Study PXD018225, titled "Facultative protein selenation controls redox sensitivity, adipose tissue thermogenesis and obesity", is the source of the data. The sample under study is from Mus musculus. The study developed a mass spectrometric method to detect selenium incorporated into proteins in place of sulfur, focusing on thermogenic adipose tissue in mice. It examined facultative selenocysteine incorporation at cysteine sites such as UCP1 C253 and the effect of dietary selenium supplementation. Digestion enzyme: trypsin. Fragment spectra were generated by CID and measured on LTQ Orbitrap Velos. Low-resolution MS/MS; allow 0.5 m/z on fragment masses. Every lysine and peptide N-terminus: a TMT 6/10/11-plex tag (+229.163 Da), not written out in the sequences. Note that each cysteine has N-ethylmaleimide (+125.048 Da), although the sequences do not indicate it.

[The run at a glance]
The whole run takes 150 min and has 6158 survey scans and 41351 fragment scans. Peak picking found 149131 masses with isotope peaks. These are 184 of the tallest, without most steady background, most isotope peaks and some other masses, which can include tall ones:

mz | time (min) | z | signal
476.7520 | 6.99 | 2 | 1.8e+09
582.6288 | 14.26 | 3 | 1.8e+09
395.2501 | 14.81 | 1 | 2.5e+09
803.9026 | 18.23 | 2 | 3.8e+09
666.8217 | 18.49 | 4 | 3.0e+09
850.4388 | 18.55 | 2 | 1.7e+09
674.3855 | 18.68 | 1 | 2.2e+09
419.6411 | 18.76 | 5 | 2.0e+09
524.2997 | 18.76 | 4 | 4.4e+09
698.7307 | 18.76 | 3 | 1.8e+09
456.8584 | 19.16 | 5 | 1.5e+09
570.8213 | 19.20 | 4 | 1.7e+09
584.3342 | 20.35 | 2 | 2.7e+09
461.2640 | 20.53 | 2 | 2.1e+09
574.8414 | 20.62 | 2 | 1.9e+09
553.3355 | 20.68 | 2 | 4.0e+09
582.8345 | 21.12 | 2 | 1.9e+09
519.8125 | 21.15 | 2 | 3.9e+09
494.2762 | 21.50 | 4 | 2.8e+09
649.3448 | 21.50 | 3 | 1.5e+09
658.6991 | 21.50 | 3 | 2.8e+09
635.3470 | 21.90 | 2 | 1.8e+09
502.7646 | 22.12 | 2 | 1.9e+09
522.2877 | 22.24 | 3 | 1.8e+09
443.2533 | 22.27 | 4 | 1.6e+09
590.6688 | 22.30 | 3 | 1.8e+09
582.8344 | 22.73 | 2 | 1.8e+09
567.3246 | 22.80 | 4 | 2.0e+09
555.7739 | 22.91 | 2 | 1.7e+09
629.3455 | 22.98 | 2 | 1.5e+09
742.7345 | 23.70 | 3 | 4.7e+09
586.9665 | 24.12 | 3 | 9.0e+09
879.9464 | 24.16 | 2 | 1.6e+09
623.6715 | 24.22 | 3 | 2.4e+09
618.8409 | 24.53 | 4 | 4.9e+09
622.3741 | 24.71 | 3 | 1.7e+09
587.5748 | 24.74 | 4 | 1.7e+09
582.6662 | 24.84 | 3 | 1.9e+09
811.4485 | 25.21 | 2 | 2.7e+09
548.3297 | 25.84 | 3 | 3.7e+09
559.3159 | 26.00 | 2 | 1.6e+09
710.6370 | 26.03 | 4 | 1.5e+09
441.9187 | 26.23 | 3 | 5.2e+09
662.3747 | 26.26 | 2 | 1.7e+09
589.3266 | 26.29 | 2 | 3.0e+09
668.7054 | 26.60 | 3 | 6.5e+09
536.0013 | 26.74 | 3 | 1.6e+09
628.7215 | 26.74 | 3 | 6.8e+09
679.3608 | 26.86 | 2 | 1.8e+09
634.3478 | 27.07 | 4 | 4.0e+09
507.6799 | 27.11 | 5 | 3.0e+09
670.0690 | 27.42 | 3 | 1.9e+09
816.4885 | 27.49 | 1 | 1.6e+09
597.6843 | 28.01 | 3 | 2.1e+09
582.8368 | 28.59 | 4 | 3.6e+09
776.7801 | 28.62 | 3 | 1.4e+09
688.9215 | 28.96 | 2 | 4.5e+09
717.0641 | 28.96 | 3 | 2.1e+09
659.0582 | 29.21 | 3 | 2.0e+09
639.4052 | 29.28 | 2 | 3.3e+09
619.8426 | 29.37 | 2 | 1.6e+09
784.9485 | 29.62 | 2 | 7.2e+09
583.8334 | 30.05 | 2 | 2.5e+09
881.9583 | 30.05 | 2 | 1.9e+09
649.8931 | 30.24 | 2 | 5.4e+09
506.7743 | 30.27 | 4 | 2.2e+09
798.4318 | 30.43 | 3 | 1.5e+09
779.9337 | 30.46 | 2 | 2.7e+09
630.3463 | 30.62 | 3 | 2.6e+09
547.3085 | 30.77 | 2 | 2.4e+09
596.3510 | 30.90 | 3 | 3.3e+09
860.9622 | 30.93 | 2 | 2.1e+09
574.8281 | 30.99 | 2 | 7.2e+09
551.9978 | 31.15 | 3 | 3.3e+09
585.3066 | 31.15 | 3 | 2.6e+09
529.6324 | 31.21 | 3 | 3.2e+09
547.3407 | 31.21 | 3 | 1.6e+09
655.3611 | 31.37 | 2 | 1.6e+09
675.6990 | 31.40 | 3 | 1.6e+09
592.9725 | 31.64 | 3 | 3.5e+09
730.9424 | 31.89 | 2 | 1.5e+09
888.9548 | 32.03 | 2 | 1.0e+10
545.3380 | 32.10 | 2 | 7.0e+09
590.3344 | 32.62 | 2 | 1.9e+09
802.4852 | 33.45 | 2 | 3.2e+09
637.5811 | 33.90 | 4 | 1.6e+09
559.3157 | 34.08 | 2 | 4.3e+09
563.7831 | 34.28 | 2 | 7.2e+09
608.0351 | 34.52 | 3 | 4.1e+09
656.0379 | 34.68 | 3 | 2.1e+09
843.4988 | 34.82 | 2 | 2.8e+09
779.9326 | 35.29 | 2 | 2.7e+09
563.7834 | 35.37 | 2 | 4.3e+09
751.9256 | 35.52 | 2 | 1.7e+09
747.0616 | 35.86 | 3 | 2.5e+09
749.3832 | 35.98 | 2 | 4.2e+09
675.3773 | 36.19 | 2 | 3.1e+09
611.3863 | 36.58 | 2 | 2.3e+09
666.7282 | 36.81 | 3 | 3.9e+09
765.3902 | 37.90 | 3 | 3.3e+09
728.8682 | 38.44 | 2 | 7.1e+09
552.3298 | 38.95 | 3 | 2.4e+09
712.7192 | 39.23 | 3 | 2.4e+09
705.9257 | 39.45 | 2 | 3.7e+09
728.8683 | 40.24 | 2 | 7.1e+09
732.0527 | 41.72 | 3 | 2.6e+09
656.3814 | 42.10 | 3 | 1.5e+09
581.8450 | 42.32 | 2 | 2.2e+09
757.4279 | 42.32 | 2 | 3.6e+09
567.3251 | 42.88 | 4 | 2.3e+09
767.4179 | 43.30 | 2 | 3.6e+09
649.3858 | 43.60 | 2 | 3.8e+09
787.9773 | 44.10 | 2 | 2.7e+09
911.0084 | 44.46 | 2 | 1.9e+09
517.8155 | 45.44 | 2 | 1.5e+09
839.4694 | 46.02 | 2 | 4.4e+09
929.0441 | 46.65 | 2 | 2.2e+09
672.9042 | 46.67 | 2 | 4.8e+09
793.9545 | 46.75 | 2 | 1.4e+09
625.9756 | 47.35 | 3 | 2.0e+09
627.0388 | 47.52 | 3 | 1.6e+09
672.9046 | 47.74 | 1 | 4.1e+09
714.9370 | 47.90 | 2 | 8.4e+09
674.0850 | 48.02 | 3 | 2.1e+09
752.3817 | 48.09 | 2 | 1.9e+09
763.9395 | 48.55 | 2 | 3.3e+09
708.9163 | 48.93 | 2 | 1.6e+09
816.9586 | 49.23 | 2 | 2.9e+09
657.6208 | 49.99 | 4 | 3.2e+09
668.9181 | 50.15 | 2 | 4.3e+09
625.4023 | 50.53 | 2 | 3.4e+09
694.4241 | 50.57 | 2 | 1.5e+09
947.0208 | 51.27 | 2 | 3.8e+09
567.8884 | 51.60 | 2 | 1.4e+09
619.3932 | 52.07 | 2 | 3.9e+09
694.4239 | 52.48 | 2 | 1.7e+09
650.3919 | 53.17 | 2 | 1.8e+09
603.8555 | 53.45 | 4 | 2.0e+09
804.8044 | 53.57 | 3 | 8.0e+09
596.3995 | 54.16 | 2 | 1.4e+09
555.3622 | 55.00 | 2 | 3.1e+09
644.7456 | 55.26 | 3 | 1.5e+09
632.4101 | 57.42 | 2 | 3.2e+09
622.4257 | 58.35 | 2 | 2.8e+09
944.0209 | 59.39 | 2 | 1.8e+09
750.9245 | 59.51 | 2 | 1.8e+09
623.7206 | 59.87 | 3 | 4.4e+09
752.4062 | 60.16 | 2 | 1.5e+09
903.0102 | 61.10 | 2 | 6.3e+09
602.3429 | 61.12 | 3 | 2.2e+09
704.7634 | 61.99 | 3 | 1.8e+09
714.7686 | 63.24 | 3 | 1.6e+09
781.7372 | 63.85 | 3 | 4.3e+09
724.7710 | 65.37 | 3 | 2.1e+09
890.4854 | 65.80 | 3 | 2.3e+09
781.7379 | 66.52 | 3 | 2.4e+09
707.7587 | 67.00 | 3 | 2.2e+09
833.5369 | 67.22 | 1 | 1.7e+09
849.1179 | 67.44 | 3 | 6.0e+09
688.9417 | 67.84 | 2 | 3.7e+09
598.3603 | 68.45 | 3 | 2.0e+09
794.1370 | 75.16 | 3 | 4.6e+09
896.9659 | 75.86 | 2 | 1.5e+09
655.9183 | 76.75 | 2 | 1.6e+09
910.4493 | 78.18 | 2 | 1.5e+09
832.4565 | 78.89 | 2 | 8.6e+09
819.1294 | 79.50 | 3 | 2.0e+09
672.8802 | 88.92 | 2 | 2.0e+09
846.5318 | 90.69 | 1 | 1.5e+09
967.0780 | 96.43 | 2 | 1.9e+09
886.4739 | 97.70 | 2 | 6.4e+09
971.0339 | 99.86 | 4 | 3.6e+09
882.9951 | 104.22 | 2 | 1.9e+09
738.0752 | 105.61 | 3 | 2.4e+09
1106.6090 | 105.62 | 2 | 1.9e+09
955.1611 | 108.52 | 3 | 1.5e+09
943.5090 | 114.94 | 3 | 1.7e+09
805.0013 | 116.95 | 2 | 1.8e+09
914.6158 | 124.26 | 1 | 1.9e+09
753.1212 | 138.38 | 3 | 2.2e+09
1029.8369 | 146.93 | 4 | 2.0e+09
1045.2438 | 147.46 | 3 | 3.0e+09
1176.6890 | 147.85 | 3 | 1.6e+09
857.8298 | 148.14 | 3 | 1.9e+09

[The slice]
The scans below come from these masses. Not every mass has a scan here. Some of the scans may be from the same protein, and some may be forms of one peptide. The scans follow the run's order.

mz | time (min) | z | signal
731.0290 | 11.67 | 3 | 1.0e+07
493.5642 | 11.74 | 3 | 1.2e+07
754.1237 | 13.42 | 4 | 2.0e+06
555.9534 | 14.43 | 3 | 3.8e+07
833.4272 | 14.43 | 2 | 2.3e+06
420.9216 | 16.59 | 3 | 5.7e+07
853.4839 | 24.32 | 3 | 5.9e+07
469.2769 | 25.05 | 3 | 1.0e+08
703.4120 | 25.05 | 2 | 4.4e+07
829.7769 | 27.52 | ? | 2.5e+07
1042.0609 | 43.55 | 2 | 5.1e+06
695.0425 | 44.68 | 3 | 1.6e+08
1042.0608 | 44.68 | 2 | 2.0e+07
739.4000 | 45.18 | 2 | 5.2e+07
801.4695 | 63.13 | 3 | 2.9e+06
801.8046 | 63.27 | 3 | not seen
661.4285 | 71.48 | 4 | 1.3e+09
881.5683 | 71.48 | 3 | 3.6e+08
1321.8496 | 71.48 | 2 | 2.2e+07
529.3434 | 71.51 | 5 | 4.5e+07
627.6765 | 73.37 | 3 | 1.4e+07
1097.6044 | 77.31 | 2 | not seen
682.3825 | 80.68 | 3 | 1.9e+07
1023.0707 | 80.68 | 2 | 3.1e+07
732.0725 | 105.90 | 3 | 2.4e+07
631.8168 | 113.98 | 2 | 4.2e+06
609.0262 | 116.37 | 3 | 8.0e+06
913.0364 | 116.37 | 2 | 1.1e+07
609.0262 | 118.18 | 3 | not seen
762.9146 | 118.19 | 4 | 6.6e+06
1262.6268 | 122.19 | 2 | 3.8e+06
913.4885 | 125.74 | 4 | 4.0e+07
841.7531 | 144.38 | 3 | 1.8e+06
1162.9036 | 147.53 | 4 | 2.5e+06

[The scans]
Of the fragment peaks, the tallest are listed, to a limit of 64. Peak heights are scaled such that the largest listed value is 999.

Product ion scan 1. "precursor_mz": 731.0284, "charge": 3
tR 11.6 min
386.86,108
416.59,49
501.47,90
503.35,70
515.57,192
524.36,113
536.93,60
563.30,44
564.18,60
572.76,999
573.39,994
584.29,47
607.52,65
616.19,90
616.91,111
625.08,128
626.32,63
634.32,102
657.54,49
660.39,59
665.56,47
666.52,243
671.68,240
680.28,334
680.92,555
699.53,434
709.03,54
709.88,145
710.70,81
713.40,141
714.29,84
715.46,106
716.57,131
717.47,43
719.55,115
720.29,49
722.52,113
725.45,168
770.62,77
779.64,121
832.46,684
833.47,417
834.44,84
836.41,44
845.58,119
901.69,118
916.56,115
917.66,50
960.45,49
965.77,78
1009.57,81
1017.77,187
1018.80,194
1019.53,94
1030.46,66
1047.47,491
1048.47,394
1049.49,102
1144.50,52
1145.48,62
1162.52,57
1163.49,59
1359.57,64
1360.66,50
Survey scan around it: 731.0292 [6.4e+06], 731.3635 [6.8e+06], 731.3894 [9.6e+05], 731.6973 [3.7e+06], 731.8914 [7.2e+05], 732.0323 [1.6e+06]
Marked peaks:
503.35 y4
634.32 y5
832.46 y7
960.45 y8
1047.47 y9
524.36 y9^2
1162.52 y10
386.86 b4^2
1144.50 b7
572.76 b7^2
1359.57 b9
680.28 b9^2
779.64 b11^2
901.69 b13^2
965.77 b14^2
1030.46 y9-NH3
1145.48 y10-NH3
515.57 b6^2 or y9-H2O^2
616.19 b8^2 or y5-H2O
833.47 y7+i
1048.47 y9+i
1360.66 b9+i
Sequence: QREEQEDSQPTMLQSR
Assignment confidence: firm, 99%
Source protein: Serine/threonine-protein kinase VRK2 (Vrk2, Q8BN21)

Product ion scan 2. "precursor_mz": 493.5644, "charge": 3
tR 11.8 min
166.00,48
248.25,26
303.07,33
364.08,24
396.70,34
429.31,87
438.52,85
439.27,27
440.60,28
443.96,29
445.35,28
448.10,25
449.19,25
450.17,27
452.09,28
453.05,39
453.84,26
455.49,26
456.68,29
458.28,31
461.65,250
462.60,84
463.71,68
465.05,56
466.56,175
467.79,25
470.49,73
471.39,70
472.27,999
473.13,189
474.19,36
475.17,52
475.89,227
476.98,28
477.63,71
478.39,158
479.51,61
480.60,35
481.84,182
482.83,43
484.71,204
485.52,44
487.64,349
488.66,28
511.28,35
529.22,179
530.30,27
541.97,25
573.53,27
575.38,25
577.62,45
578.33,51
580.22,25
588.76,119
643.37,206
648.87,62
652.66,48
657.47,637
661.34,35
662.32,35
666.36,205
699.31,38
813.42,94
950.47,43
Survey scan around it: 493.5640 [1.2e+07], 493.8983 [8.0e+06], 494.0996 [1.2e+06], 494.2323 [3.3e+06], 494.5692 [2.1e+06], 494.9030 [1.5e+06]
Marked peaks:
166.00 y1
303.07 y2
529.22 y4
666.36 y5
458.28 b1
699.31 b3
813.42 b4
950.47 b5
475.89 b5^2
588.76 b7^2
657.47 b8^2
438.52 b8^3
487.64 parent-H2O^3
530.30 y4+i
Sequence: CLQNHPEHM(ox)
Assignment confidence: firm, 99%
Source protein: Glycerol-3-phosphate dehydrogenase [NAD(+)], cytoplasmic (Gpd1, P13707)

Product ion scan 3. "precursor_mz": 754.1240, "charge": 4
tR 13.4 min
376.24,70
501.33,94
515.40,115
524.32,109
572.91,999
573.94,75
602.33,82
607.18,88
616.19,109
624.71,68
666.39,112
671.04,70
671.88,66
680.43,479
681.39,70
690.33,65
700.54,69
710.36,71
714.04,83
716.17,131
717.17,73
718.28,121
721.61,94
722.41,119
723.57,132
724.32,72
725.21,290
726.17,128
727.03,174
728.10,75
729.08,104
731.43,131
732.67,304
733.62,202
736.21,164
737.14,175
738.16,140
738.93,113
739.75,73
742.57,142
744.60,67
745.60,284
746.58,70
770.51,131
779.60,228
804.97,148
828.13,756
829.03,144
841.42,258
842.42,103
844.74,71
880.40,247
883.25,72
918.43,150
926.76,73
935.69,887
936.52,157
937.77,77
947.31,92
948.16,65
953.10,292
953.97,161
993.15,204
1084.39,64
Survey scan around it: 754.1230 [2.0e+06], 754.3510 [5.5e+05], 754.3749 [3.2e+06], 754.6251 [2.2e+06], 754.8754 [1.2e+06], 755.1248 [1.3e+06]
Relative to scan 1, the neutral mass is about 822.40 Da heavier. The peaks in common include that scan's b7^2 and b9^2. Shifted by that mass, divided by the ion's charge: scan 1's y9^2 to 935.69 (y17^2 here).
Marked peaks:
376.24 y3
602.33 y5
841.42 y8
1084.39 y10
828.13 y15^2
935.69 y17^2
993.15 y18^2
515.40 b6^2
572.91 b7^2
616.19 b8^2
680.43 b9^2
804.97 b19^3
729.08 y13^2 or b10^2
779.60 y14^2 or b11^2
842.42 y8+i
Sequence: QREEQEDSQPTMLQSRPAAPENSR
Assignment confidence: firm, 99%
Source protein: Serine/threonine-protein kinase VRK2 (Vrk2, Q8BN21)

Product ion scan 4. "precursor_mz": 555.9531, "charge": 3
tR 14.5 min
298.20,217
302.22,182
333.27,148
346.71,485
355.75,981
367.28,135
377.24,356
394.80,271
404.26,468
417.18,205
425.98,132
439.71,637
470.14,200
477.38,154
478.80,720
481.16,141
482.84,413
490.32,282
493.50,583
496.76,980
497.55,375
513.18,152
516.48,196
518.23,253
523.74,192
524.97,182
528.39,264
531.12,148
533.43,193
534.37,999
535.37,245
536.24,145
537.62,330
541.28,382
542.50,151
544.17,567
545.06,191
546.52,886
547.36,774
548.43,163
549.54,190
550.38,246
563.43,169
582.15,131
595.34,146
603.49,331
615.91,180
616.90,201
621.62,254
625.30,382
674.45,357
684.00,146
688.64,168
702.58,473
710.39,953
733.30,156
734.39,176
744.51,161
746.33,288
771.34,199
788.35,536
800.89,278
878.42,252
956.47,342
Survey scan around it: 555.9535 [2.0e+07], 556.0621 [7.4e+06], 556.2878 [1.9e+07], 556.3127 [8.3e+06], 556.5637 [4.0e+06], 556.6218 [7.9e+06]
Marked peaks:
417.18 y3
546.52 y4
674.45 y5
788.35 y6
394.80 y6^2
956.47 y8
478.80 y8^2
367.28 b1
595.34 b3
298.20 b3^2
710.39 b4
355.75 b4^2
404.26 b5^2
878.42 b6
439.71 b6^2
496.76 b7^2
625.30 b9^2
746.33 b11^2
Sequence: HLDDPANQEIER
Assignment confidence: firm, 99%
Source protein: Aconitate hydratase, mitochondrial (Aco2, Q99KI0)

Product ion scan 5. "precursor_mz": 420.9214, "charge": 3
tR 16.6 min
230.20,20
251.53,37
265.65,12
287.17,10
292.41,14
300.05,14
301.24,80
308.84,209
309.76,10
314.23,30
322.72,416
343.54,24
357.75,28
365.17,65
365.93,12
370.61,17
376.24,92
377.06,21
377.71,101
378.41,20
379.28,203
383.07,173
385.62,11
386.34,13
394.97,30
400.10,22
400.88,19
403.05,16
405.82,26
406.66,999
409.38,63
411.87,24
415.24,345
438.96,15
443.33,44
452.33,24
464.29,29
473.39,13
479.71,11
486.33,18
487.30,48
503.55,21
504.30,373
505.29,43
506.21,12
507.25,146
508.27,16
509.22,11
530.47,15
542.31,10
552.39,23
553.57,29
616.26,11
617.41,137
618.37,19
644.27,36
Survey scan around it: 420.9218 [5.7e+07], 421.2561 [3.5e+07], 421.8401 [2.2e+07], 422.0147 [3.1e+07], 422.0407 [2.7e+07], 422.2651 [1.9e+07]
Marked peaks:
376.24 y1
504.30 y3
452.33 y7^2
301.24 b5^2
379.28 b6^2 or y5-H2O^2
415.24 parent-H2O^3
377.06 y1+i
505.29 y3+i
Sequence: GAAGDRGAK
Assignment confidence: speculative, 25%
Source protein: Collagen alpha-6(VI) chain (Col6a6, Q8C6K9), if the peptide is right

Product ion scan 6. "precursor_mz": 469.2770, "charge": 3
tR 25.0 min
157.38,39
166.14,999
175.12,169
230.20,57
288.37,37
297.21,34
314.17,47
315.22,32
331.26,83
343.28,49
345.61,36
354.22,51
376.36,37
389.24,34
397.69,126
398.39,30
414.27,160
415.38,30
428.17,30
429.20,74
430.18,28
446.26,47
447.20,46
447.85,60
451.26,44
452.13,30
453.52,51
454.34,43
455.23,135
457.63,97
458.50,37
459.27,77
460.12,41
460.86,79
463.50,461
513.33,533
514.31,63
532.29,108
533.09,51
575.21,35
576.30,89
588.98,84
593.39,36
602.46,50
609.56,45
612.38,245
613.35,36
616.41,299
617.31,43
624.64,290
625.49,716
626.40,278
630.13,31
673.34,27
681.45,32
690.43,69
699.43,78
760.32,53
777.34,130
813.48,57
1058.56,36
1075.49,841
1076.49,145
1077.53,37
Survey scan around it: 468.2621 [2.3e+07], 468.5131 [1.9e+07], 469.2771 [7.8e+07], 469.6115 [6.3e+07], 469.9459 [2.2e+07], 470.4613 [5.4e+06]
Marked peaks:
175.12 y1
331.26 y2
166.14 y2^2
446.26 y3
593.39 y4
354.22 y5^2
397.69 y6^2
532.29 y9^2
343.28 b1
414.27 b2
513.33 b3
612.38 b4
699.43 b5
813.48 b6
1075.49 b8
616.41 b9^2
314.17 y2-NH3
428.17 y3-H2O
429.20 y3-NH3
576.30 y4-NH3
777.34 y6-NH3
681.45 b5-H2O
1058.56 b8-NH3
463.50 parent-H2O^3
415.38 b2+i
430.18 y3-NH3+i
514.31 b3+i
613.35 b4+i
1076.49 b8+i
Sequence: LAVVSNFDRR
Assignment confidence: firm, 99%
Source protein: Haloacid dehalogenase-like hydrolase domain-containing protein 3 (Hdhd3, Q9CYW4)

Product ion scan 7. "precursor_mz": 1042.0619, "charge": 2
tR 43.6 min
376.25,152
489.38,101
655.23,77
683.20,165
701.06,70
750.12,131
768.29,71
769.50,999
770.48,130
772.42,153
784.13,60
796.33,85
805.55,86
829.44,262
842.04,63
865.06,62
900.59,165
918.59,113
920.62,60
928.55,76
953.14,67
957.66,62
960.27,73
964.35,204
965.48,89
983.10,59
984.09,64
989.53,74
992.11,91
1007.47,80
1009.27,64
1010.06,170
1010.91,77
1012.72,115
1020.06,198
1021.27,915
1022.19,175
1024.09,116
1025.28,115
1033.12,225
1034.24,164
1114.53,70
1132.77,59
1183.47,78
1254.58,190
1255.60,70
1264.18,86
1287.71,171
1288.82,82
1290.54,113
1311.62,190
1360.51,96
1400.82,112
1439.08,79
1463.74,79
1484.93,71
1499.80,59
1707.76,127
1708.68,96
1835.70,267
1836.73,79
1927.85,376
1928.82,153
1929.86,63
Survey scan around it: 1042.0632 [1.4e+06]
Marked peaks:
376.25 y1
489.38 y2
772.42 y4
829.44 y5
900.59 y6
1183.47 b8
1254.58 b9
1311.62 b10
1707.76 b13
1007.47 b6-H2O
1033.12 parent-H2O^2
1255.60 b9+i
1708.68 b13+i
Sequence: CTTDHISAAGPWLK
Assignment confidence: firm, 99%
Source protein: Aconitate hydratase, mitochondrial (Aco2, Q99KI0)

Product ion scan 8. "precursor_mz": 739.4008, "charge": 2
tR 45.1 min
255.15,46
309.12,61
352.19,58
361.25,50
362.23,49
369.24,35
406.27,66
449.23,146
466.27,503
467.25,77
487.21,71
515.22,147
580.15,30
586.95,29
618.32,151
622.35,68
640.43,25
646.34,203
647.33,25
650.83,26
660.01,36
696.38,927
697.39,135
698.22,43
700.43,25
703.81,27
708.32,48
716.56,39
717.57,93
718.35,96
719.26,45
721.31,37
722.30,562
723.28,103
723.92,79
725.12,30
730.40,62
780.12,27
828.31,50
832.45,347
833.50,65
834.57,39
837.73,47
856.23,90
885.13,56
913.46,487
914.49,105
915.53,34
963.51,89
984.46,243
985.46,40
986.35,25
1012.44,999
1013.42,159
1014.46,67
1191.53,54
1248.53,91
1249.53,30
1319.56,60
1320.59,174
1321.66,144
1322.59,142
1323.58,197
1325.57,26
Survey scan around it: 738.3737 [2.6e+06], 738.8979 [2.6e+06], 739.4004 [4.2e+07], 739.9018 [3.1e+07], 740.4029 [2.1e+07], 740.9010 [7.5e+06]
Marked peaks:
369.24 y3
466.27 y4
622.35 y6
832.45 y8
963.51 y9
1191.53 y10
515.22 b2
646.34 b3
913.46 b6
1012.44 b7
255.15 y2-NH3
352.19 y3-NH3
449.23 y4-NH3
718.35 y7-NH3
487.21 a2
618.32 a3
984.46 a7
730.40 parent-H2O^2
467.25 y4+i
647.33 b3+i
719.26 y7-NH3+i
833.50 y8+i
914.49 b6+i
1013.42 b7+i
Sequence: GCMPLGVPPPR
Assignment confidence: firm, 99%
Source protein: DNA-directed RNA polymerase, mitochondrial (Polrmt, Q8BKF1)

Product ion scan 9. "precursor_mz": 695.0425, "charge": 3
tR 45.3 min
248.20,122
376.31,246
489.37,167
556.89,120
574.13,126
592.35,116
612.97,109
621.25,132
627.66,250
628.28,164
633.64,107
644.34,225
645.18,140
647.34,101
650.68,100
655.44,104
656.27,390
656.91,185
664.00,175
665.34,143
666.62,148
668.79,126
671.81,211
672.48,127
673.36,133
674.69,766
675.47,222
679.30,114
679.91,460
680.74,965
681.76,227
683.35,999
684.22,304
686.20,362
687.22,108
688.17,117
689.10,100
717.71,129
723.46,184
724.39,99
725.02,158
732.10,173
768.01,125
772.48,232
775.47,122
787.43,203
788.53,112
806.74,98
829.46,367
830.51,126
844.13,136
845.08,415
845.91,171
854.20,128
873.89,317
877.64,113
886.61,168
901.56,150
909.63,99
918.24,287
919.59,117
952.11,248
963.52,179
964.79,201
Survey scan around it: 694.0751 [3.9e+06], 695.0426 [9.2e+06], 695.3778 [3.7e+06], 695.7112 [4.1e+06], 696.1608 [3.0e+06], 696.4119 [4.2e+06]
The same neutral mass as scan 7, at another charge, but 2 min later. The peaks in common include that scan's y1, y2, y4 and y5.
Marked peaks:
376.31 y1
489.37 y2
772.48 y4
829.46 y5
775.47 b4
556.89 b7^2
592.35 b8^2
656.27 b10^2
830.51 y5+i
Sequence: CTTDHISAAGPWLK
Assignment confidence: firm, 99%
Source protein: Aconitate hydratase, mitochondrial (Aco2, Q99KI0)

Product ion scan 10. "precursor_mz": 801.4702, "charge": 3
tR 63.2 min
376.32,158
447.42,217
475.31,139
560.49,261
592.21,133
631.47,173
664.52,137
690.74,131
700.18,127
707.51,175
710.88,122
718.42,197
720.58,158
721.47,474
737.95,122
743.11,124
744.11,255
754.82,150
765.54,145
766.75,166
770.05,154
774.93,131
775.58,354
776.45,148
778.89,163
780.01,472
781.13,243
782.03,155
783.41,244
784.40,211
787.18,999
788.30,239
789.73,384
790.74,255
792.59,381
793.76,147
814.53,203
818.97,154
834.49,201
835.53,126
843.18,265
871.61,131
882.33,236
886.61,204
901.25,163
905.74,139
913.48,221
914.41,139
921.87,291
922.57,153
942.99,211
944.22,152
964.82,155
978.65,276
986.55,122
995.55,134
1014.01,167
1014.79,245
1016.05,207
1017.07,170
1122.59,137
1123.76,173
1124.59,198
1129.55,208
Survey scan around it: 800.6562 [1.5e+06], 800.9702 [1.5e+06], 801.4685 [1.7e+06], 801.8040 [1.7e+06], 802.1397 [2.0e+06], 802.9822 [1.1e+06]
Marked peaks:
376.32 y1
447.42 y2
560.49 y3
631.47 y4
718.42 y5
775.58 y6
664.52 b8^2
721.47 b9^2
814.53 b10^2
843.18 b11^2
978.65 b14^2
886.61 b12^2 or a3
776.45 y6+i
Sequence: KVCIVGSGNWGSAIAK
Assignment confidence: firm, 99%
Source protein: Glycerol-3-phosphate dehydrogenase [NAD(+)], cytoplasmic (Gpd1, P13707)

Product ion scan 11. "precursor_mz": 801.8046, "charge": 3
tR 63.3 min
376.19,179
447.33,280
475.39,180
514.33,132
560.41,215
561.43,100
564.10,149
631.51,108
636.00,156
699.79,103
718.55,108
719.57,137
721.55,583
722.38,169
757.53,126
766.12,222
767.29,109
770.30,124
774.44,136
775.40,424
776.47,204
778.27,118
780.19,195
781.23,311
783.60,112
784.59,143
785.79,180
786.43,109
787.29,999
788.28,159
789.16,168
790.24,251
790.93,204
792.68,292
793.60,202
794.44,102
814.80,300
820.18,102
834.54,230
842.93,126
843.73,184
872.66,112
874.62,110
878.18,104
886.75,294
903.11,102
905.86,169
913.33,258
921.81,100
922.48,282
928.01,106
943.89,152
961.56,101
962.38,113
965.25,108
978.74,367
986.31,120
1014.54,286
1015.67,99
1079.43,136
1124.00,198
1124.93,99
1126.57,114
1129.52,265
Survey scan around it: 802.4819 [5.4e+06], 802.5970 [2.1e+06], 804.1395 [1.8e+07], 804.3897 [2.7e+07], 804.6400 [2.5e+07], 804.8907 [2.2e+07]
Marked peaks:
376.19 y1
447.33 y2
560.41 y3
631.51 y4
718.55 y5
775.40 y6
961.56 y7
514.33 b4^2
1126.57 b5
564.10 b5^2
636.00 b7^2
721.55 b9^2
814.80 b10^2
842.93 b11^2
978.74 b14^2
757.53 y6-H2O
561.43 y3+i
776.47 y6+i
Sequence: KVCIVGSGNWGSAIAK selected as M+1
Assignment confidence: firm, 98%
Source protein: Glycerol-3-phosphate dehydrogenase [NAD(+)], cytoplasmic (Gpd1, P13707)

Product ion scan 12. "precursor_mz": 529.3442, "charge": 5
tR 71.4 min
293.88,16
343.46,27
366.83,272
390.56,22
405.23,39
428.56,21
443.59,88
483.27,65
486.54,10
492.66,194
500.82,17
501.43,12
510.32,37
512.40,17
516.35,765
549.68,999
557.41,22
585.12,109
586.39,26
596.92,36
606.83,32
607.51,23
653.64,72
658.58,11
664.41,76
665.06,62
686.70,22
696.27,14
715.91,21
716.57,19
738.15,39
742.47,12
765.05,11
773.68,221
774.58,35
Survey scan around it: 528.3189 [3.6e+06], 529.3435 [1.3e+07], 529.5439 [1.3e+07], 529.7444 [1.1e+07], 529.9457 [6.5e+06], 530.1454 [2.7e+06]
Marked peaks:
586.39 y3
549.68 y6^2
585.12 y7^2
715.91 y9^2
557.41 b3
664.41 b8^2
738.15 b9^2
773.68 b10^2
Sequence: LTIQGLKDFAPGKPLK
Assignment confidence: firm, 99%
Source protein: Aconitate hydratase, mitochondrial (Aco2, Q99KI0)

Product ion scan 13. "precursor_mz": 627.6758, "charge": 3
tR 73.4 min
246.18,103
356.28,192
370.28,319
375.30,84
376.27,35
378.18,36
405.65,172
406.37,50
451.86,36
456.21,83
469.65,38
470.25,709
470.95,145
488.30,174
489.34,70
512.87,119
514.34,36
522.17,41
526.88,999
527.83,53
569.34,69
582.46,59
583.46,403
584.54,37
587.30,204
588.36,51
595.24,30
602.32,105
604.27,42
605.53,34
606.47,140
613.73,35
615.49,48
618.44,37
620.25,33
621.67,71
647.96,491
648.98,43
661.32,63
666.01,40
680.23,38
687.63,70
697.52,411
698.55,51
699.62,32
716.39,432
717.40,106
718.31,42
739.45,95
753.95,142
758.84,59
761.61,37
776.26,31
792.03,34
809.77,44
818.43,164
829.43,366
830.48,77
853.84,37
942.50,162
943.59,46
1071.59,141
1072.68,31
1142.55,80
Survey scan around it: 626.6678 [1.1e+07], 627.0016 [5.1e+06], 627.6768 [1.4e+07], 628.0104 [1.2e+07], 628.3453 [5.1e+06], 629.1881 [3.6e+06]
Marked peaks:
246.18 y2
375.30 y3
488.30 y4
587.30 y5
716.39 y6
829.43 y7
942.50 y8
1071.59 y9
1142.55 y10
602.32 b3
739.45 b4
370.28 b4^2
405.65 b5^2
526.88 b7^2
583.46 b8^2
647.96 b9^2
697.52 b10^2
753.95 b11^2
818.43 b12^2
569.34 y5-H2O
470.25 b6^2 or y4-H2O
489.34 y4+i
588.36 y5+i
717.40 y6+i
830.48 y7+i
943.59 y8+i
1072.68 y9+i
Sequence: EWGHAELLEVLEAR
Assignment confidence: firm, 99%
Source protein: DNA-directed RNA polymerase, mitochondrial (Polrmt, Q8BKF1)

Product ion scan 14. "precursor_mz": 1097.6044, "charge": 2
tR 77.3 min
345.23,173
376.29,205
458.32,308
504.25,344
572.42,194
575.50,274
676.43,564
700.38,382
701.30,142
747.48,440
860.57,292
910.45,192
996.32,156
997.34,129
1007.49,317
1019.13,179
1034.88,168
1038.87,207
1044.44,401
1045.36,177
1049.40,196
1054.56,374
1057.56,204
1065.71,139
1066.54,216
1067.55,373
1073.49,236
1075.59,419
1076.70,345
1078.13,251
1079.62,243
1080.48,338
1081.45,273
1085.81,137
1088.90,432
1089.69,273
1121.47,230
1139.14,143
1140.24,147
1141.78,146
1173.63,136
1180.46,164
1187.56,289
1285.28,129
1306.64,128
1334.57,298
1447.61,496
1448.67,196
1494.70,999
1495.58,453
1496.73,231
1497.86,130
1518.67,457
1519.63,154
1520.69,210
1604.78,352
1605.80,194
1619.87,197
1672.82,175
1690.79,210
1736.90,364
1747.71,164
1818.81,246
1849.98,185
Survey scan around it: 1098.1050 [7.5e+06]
Marked peaks:
376.29 y1
504.25 y3
575.50 y4
676.43 y5
747.48 y6
860.57 y7
1007.49 y8
1121.47 y9
1494.70 y12
1736.90 y14
1849.98 y15
345.23 b1
458.32 b2
572.42 b3
700.38 b4
910.45 b6
1073.49 b7
1187.56 b8
1334.57 b9
1447.61 b10
1518.67 b11
1619.87 b12
1690.79 b13
1747.71 b14
1818.81 b15
1672.82 b13-H2O
1306.64 a9
1088.90 parent-H2O^2
701.30 b4+i
1448.67 b10+i
1495.58 y12+i
1519.63 b11+i
Sequence: DINQE(-h2o)VYNFLATAGAK
Assignment confidence: good, 90%
Source protein: Aconitate hydratase, mitochondrial (Aco2, Q99KI0)

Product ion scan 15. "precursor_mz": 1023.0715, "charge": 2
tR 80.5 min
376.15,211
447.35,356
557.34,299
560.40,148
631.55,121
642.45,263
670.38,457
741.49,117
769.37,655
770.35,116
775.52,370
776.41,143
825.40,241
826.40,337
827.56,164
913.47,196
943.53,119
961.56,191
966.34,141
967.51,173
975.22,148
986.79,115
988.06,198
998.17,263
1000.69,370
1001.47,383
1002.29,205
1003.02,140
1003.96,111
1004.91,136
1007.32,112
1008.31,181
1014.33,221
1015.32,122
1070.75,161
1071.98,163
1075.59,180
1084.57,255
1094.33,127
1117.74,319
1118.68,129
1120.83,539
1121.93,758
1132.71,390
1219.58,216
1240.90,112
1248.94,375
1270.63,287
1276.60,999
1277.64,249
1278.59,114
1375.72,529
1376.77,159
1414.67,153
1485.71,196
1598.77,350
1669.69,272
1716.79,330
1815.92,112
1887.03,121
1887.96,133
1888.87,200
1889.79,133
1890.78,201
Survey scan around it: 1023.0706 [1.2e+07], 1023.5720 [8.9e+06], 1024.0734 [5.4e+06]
Against scan 10, the neutral mass is about 357.26 Da lighter. Shared peaks include that scan's y1, y2, y3, y4 and y6.
Marked peaks:
376.15 y1
447.35 y2
560.40 y3
631.55 y4
775.52 y6
961.56 y7
1075.59 y8
1132.71 y9
1219.58 y10
1276.60 y11
1375.72 y12
1716.79 y14
557.34 b2
670.38 b3
769.37 b4
826.40 b5
913.47 b6
1084.57 b8
1270.63 b9
1414.67 b11
1485.71 b12
1598.77 b13
1669.69 b14
943.53 y7-H2O
642.45 a3
741.49 a4
1014.33 parent-H2O^2
770.35 b4+i
776.41 y6+i
827.56 b5+i
1277.64 y11+i
1376.77 y12+i
Sequence: VCIVGSGNWGSAIAK
Assignment confidence: firm, 99%
Source protein: Glycerol-3-phosphate dehydrogenase [NAD(+)], cytoplasmic (Gpd1, P13707)

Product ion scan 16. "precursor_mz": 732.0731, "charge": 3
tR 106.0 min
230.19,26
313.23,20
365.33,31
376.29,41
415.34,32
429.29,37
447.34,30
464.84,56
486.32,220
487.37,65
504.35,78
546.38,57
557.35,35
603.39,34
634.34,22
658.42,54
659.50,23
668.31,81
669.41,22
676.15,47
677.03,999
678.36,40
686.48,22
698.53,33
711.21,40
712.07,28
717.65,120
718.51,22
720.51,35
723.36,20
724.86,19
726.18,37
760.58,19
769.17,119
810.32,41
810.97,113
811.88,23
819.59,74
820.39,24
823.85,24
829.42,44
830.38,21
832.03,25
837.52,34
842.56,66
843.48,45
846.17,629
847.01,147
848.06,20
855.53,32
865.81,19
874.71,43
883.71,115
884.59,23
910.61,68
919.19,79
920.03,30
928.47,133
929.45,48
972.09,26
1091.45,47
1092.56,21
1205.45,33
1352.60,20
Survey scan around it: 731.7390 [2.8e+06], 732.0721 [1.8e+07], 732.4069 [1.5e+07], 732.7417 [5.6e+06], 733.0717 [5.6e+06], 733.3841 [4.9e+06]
Marked peaks:
376.29 y1
447.34 y2
504.35 y3
658.42 y5
365.33 y6^2
842.56 y7
829.42 b5
928.47 b6
603.39 b8^2
1352.60 b9
677.03 b9^2
769.17 b11^2
846.17 b13^2
429.29 y2-H2O
557.35 y4-H2O
486.32 y3-H2O or y8-H2O^2
668.31 b9-H2O^2 or b9-NH3^2
659.50 y5+i
830.38 b5+i
843.48 y7+i
929.45 b6+i
Sequence: DINQEVYNFLAT(-h2o)AGAK
Assignment confidence: fair, 80%
Source protein: Aconitate hydratase, mitochondrial (Aco2, Q99KI0), if the peptide is right

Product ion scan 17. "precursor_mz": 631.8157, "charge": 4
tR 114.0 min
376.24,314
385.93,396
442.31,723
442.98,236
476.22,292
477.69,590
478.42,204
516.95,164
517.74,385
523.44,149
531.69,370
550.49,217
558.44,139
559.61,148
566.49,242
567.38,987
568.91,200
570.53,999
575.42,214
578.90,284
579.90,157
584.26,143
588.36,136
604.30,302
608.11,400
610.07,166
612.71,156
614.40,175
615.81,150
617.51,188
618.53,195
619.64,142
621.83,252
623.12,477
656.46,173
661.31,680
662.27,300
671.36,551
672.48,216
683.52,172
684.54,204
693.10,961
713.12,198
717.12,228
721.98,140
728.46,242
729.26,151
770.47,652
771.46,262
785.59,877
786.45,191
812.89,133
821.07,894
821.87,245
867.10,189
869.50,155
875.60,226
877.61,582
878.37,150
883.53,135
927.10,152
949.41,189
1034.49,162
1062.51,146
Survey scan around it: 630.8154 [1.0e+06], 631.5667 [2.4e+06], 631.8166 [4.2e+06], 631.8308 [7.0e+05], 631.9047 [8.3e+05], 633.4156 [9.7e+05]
Marked peaks:
476.22 y3
604.30 y4
661.31 y5
550.49 y8^2
578.90 y9^2
693.10 y10^2
728.46 y11^2
785.59 y12^2
821.07 y13^2
877.61 y14^2
927.10 y15^2
671.36 b5
770.47 b6
883.53 b7
570.53 b10^2
684.54 b11^2
713.12 b12^2
875.60 b14^2
662.27 y5+i
672.48 b5+i
771.46 b6+i
Sequence: DVGGIVLANACGPCIGQWDR selected as M+1
Assignment confidence: firm, 98%
Source protein: Aconitate hydratase, mitochondrial (Aco2, Q99KI0)

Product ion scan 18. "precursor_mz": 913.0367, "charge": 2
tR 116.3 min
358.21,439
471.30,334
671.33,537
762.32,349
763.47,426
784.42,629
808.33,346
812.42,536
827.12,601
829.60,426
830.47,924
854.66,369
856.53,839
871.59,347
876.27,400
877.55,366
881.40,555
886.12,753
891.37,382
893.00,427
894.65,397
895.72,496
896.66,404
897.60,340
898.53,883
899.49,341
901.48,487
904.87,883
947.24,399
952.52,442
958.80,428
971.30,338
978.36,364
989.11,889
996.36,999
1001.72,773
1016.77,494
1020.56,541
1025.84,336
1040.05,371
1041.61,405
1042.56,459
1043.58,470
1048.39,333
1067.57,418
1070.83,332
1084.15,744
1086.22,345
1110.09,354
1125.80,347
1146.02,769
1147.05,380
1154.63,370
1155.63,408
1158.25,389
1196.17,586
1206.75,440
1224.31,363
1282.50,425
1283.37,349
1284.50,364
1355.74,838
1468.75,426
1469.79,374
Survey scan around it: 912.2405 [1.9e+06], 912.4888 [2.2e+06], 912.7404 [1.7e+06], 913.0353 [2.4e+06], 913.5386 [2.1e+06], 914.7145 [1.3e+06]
Marked peaks:
829.60 y7
1041.61 y9
1154.63 y10
358.21 b1
471.30 b2
671.33 b4
784.42 b5
Sequence: QLAELLVQAVQMPR
Assignment confidence: firm, 99%
Source protein: DNA-directed RNA polymerase, mitochondrial (Polrmt, Q8BKF1)

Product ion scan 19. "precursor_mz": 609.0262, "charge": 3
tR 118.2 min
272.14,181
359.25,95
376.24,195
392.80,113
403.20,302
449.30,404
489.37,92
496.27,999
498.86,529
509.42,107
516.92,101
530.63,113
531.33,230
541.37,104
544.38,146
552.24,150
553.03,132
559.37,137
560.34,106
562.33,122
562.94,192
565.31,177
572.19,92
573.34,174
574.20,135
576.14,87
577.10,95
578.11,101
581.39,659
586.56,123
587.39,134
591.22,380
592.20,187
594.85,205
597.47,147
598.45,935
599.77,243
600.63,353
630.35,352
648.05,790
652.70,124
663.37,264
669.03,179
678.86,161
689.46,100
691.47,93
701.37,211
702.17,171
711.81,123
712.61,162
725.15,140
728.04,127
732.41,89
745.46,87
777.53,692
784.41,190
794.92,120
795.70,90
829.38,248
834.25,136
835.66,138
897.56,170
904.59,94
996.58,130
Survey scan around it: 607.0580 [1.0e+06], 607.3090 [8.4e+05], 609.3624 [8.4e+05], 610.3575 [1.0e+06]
Marked peaks:
272.14 y2
403.20 y3
531.33 y4
630.35 y5
701.37 y6
829.38 y7
578.11 y10^2
784.41 b5
897.56 b6
449.30 b6^2
996.58 b7
498.86 b7^2
562.94 b8^2
598.45 b9^2
648.05 b10^2
777.53 b12^2
Sequence: QLAELLVQAVQMPR
Assignment confidence: good, 90%
Source protein: DNA-directed RNA polymerase, mitochondrial (Polrmt, Q8BKF1)

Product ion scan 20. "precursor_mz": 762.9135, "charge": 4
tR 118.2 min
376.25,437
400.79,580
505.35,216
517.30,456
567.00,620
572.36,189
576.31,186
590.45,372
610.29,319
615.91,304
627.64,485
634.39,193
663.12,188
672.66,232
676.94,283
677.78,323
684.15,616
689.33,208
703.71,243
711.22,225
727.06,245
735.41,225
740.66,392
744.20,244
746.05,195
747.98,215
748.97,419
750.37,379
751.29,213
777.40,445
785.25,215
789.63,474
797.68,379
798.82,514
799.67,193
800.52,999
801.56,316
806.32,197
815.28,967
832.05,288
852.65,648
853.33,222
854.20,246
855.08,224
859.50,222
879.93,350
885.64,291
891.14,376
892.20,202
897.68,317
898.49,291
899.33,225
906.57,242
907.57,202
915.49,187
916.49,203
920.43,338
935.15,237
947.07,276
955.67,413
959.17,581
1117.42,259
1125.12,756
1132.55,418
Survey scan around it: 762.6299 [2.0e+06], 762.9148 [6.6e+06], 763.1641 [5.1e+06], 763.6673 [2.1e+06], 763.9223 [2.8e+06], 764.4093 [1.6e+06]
Marked peaks:
376.25 y1
590.45 y3
800.52 y5
400.79 y5^2
735.41 y11^2
915.49 y14^2
959.17 y15^2
920.43 b6
1132.55 b8
1125.12 b18^2
572.36 y3-H2O
906.57 y14-H2O^2
801.56 y5+i
Sequence: VFSEVELVSNN(deam)MQSPEEVPITLK
Assignment confidence: speculative, 30%
Competing matches: VFSEVELVSN(deam)NMQSPEEVPITLK, speculative, 30%; VFSEVELVSNNMQ(deam)SPEEVPITLK, speculative, 25%
Positional isomers that this scan does not fully resolve.
Source protein: Dipeptidase 1 (Dpep1, P31428)

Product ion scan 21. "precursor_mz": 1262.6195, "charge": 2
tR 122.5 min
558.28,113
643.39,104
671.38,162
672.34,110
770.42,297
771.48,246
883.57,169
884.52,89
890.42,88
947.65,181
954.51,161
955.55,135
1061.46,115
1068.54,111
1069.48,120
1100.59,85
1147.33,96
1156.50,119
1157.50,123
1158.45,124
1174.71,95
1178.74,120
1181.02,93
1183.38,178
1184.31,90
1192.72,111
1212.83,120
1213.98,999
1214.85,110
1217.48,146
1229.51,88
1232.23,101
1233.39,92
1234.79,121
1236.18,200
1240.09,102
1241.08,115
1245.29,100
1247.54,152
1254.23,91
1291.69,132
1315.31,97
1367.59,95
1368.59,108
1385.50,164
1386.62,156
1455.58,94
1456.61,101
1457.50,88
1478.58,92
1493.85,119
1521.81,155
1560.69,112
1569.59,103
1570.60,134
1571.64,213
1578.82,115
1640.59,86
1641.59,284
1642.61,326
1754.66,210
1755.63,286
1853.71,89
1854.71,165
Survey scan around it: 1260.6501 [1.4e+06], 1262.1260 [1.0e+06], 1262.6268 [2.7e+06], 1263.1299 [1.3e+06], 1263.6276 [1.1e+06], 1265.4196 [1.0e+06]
Marked peaks:
1100.59 y8
1157.50 y9
1385.50 y10
1456.61 y11
1570.60 y12
1641.59 y13
1754.66 y14
1853.71 y15
558.28 b4
671.38 b5
770.42 b6
883.57 b7
954.51 b8
1068.54 b9
1367.59 b11
1521.81 b13
643.39 a5
884.52 b7+i
1386.62 y10+i
1457.50 y11+i
1642.61 y13+i
Sequence: DVGGIVLANACGPCIGQ(deam)WDR
Assignment confidence: good, 85%
Source protein: Aconitate hydratase, mitochondrial (Aco2, Q99KI0)

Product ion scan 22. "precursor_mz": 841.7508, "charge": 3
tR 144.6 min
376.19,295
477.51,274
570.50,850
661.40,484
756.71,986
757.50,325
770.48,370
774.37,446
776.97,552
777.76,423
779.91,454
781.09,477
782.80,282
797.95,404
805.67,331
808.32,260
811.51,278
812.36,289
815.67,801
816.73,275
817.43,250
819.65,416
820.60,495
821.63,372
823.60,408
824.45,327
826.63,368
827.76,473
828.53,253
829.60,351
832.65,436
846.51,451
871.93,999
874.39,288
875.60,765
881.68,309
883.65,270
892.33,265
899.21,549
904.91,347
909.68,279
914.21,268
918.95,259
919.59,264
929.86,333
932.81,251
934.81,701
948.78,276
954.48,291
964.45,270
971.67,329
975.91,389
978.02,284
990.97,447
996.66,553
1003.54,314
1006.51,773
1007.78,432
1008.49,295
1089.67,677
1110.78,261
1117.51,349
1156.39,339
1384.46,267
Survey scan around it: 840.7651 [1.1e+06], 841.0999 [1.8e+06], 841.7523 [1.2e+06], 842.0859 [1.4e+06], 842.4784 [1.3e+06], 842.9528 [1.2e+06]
Compared with scan 21, the neutral mass is about 0.99 Da lighter. Shared peaks include scan 21's b6, b7 and b8.
Marked peaks:
661.40 y5
774.37 y6
1156.39 y9
1384.46 y10
770.48 b6
883.65 b7
954.48 b8
570.50 b10^2
875.60 b14^2
1117.51 b18^2
Sequence: DVGGIVLANACGPCIGQWDR
Assignment confidence: good, 90%
Source protein: Aconitate hydratase, mitochondrial (Aco2, Q99KI0)

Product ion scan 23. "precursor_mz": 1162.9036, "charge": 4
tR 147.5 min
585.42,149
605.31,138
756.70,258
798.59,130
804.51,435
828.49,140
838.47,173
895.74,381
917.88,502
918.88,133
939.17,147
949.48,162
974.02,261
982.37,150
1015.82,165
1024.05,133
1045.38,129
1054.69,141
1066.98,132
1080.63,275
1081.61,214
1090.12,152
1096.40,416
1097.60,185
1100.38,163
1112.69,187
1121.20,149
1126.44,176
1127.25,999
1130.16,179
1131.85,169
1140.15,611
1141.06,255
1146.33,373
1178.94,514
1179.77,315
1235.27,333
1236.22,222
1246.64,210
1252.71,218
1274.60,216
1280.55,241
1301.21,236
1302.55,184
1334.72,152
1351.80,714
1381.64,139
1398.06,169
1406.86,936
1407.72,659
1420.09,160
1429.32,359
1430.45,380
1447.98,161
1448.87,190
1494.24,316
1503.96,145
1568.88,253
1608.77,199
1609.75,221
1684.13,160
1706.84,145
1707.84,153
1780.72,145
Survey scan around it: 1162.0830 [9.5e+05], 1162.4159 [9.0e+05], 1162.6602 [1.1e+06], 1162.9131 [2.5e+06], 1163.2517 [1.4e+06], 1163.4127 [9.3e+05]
Marked peaks:
1130.16 y18^2
1178.94 y19^2
1235.27 y20^2
1301.21 y21^2
1429.32 y24^2
1112.69 b8
585.42 b9^2
756.70 b13^2
895.74 b15^2
1024.05 b18^2
1146.33 b20^2
1080.63 y17^2 or b19-H2O^2
Sequence: KVAGAGAVGLGGDYDGVTMLPVGLEDVSKYPDLIAELLR selected as M+2
Assignment confidence: good, 90%
Source protein: Dipeptidase 1 (Dpep1, P31428)

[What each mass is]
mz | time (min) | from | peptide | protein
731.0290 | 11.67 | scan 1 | QREEQEDSQPTMLQSR | Vrk2
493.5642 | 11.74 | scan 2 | CLQNHPEHM(ox) | Gpd1
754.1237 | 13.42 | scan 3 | QREEQEDSQPTMLQSRPAAPENSR | Vrk2
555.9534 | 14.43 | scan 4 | HLDDPANQEIER | Aco2
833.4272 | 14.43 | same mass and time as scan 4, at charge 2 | HLDDPANQEIER | Aco2
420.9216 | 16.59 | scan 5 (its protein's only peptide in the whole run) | GAAGDRGAK (only a guess) | Col6a6, if the peptide is right (rests on one peptide)
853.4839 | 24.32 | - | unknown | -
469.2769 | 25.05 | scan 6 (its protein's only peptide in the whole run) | LAVVSNFDRR | Hdhd3 (rests on one peptide)
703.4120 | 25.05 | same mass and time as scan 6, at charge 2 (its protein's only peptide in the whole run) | LAVVSNFDRR | Hdhd3 (rests on one peptide)
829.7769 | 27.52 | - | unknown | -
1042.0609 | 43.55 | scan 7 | CTTDHISAAGPWLK | Aco2
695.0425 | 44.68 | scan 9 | CTTDHISAAGPWLK | Aco2
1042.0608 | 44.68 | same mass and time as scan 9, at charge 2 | CTTDHISAAGPWLK | Aco2
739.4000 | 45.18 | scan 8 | GCMPLGVPPPR | Polrmt
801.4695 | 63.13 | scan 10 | KVCIVGSGNWGSAIAK | Gpd1
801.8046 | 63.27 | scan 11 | KVCIVGSGNWGSAIAK selected as M+1 | Gpd1
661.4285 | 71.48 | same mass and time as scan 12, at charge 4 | LTIQGLKDFAPGKPLK | Aco2
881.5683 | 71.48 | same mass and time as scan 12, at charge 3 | LTIQGLKDFAPGKPLK | Aco2
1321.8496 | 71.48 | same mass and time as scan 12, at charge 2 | LTIQGLKDFAPGKPLK | Aco2
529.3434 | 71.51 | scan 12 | LTIQGLKDFAPGKPLK | Aco2
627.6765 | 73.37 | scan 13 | EWGHAELLEVLEAR | Polrmt
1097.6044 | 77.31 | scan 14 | DINQE(-h2o)VYNFLATAGAK | Aco2
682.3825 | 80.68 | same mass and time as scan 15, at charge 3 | VCIVGSGNWGSAIAK | Gpd1
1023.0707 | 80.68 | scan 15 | VCIVGSGNWGSAIAK | Gpd1
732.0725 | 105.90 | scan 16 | DINQEVYNFLAT(-h2o)AGAK (uncertain) | Aco2, if the peptide is right
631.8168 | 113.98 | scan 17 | DVGGIVLANACGPCIGQWDR selected as M+1 | Aco2
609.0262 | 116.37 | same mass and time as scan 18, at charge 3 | QLAELLVQAVQMPR | Polrmt
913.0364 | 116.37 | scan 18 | QLAELLVQAVQMPR | Polrmt
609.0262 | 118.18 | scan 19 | QLAELLVQAVQMPR | Polrmt
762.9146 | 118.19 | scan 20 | VFSEVELVSNN(deam)MQSPEEVPITLK (site uncertain) | Dpep1
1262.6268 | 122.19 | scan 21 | DVGGIVLANACGPCIGQ(deam)WDR | Aco2
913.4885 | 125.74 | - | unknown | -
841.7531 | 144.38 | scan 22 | DVGGIVLANACGPCIGQWDR | Aco2
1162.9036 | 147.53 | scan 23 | KVAGAGAVGLGGDYDGVTMLPVGLEDVSKYPDLIAELLR selected as M+2 | Dpep1

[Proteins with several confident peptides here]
- Scans 1 and 3: 2 peptides of Serine/threonine-protein kinase VRK2 (Vrk2, Q8BN21). These scans cover residues 371-394 of its 503 residues.
- Scans 2, 10, 11 and 15: 3 peptides of Glycerol-3-phosphate dehydrogenase [NAD(+)], cytoplasmic (Gpd1, P13707). These scans cover residues 5-20 and 341-349 of its 349 residues.
- Scans 4, 7, 9, 12, 14, 17, 21 and 22: 5 peptides of Aconitate hydratase, mitochondrial (Aco2, Q99KI0). These scans cover residues 73-84, 145-160, 438-457, 592-605 and 724-739 of its 780 residues. Scan 16 may belong here too.
- Scans 8, 13, 18 and 19: 3 peptides of DNA-directed RNA polymerase, mitochondrial (Polrmt, Q8BKF1). These scans cover residues 54-67, 549-562 and 696-706 of its 1207 residues.
- Scans 20 and 23: 2 peptides of Dipeptidase 1 (Dpep1, P31428). These scans cover residues 292-330 and 349-371 of its 410 residues.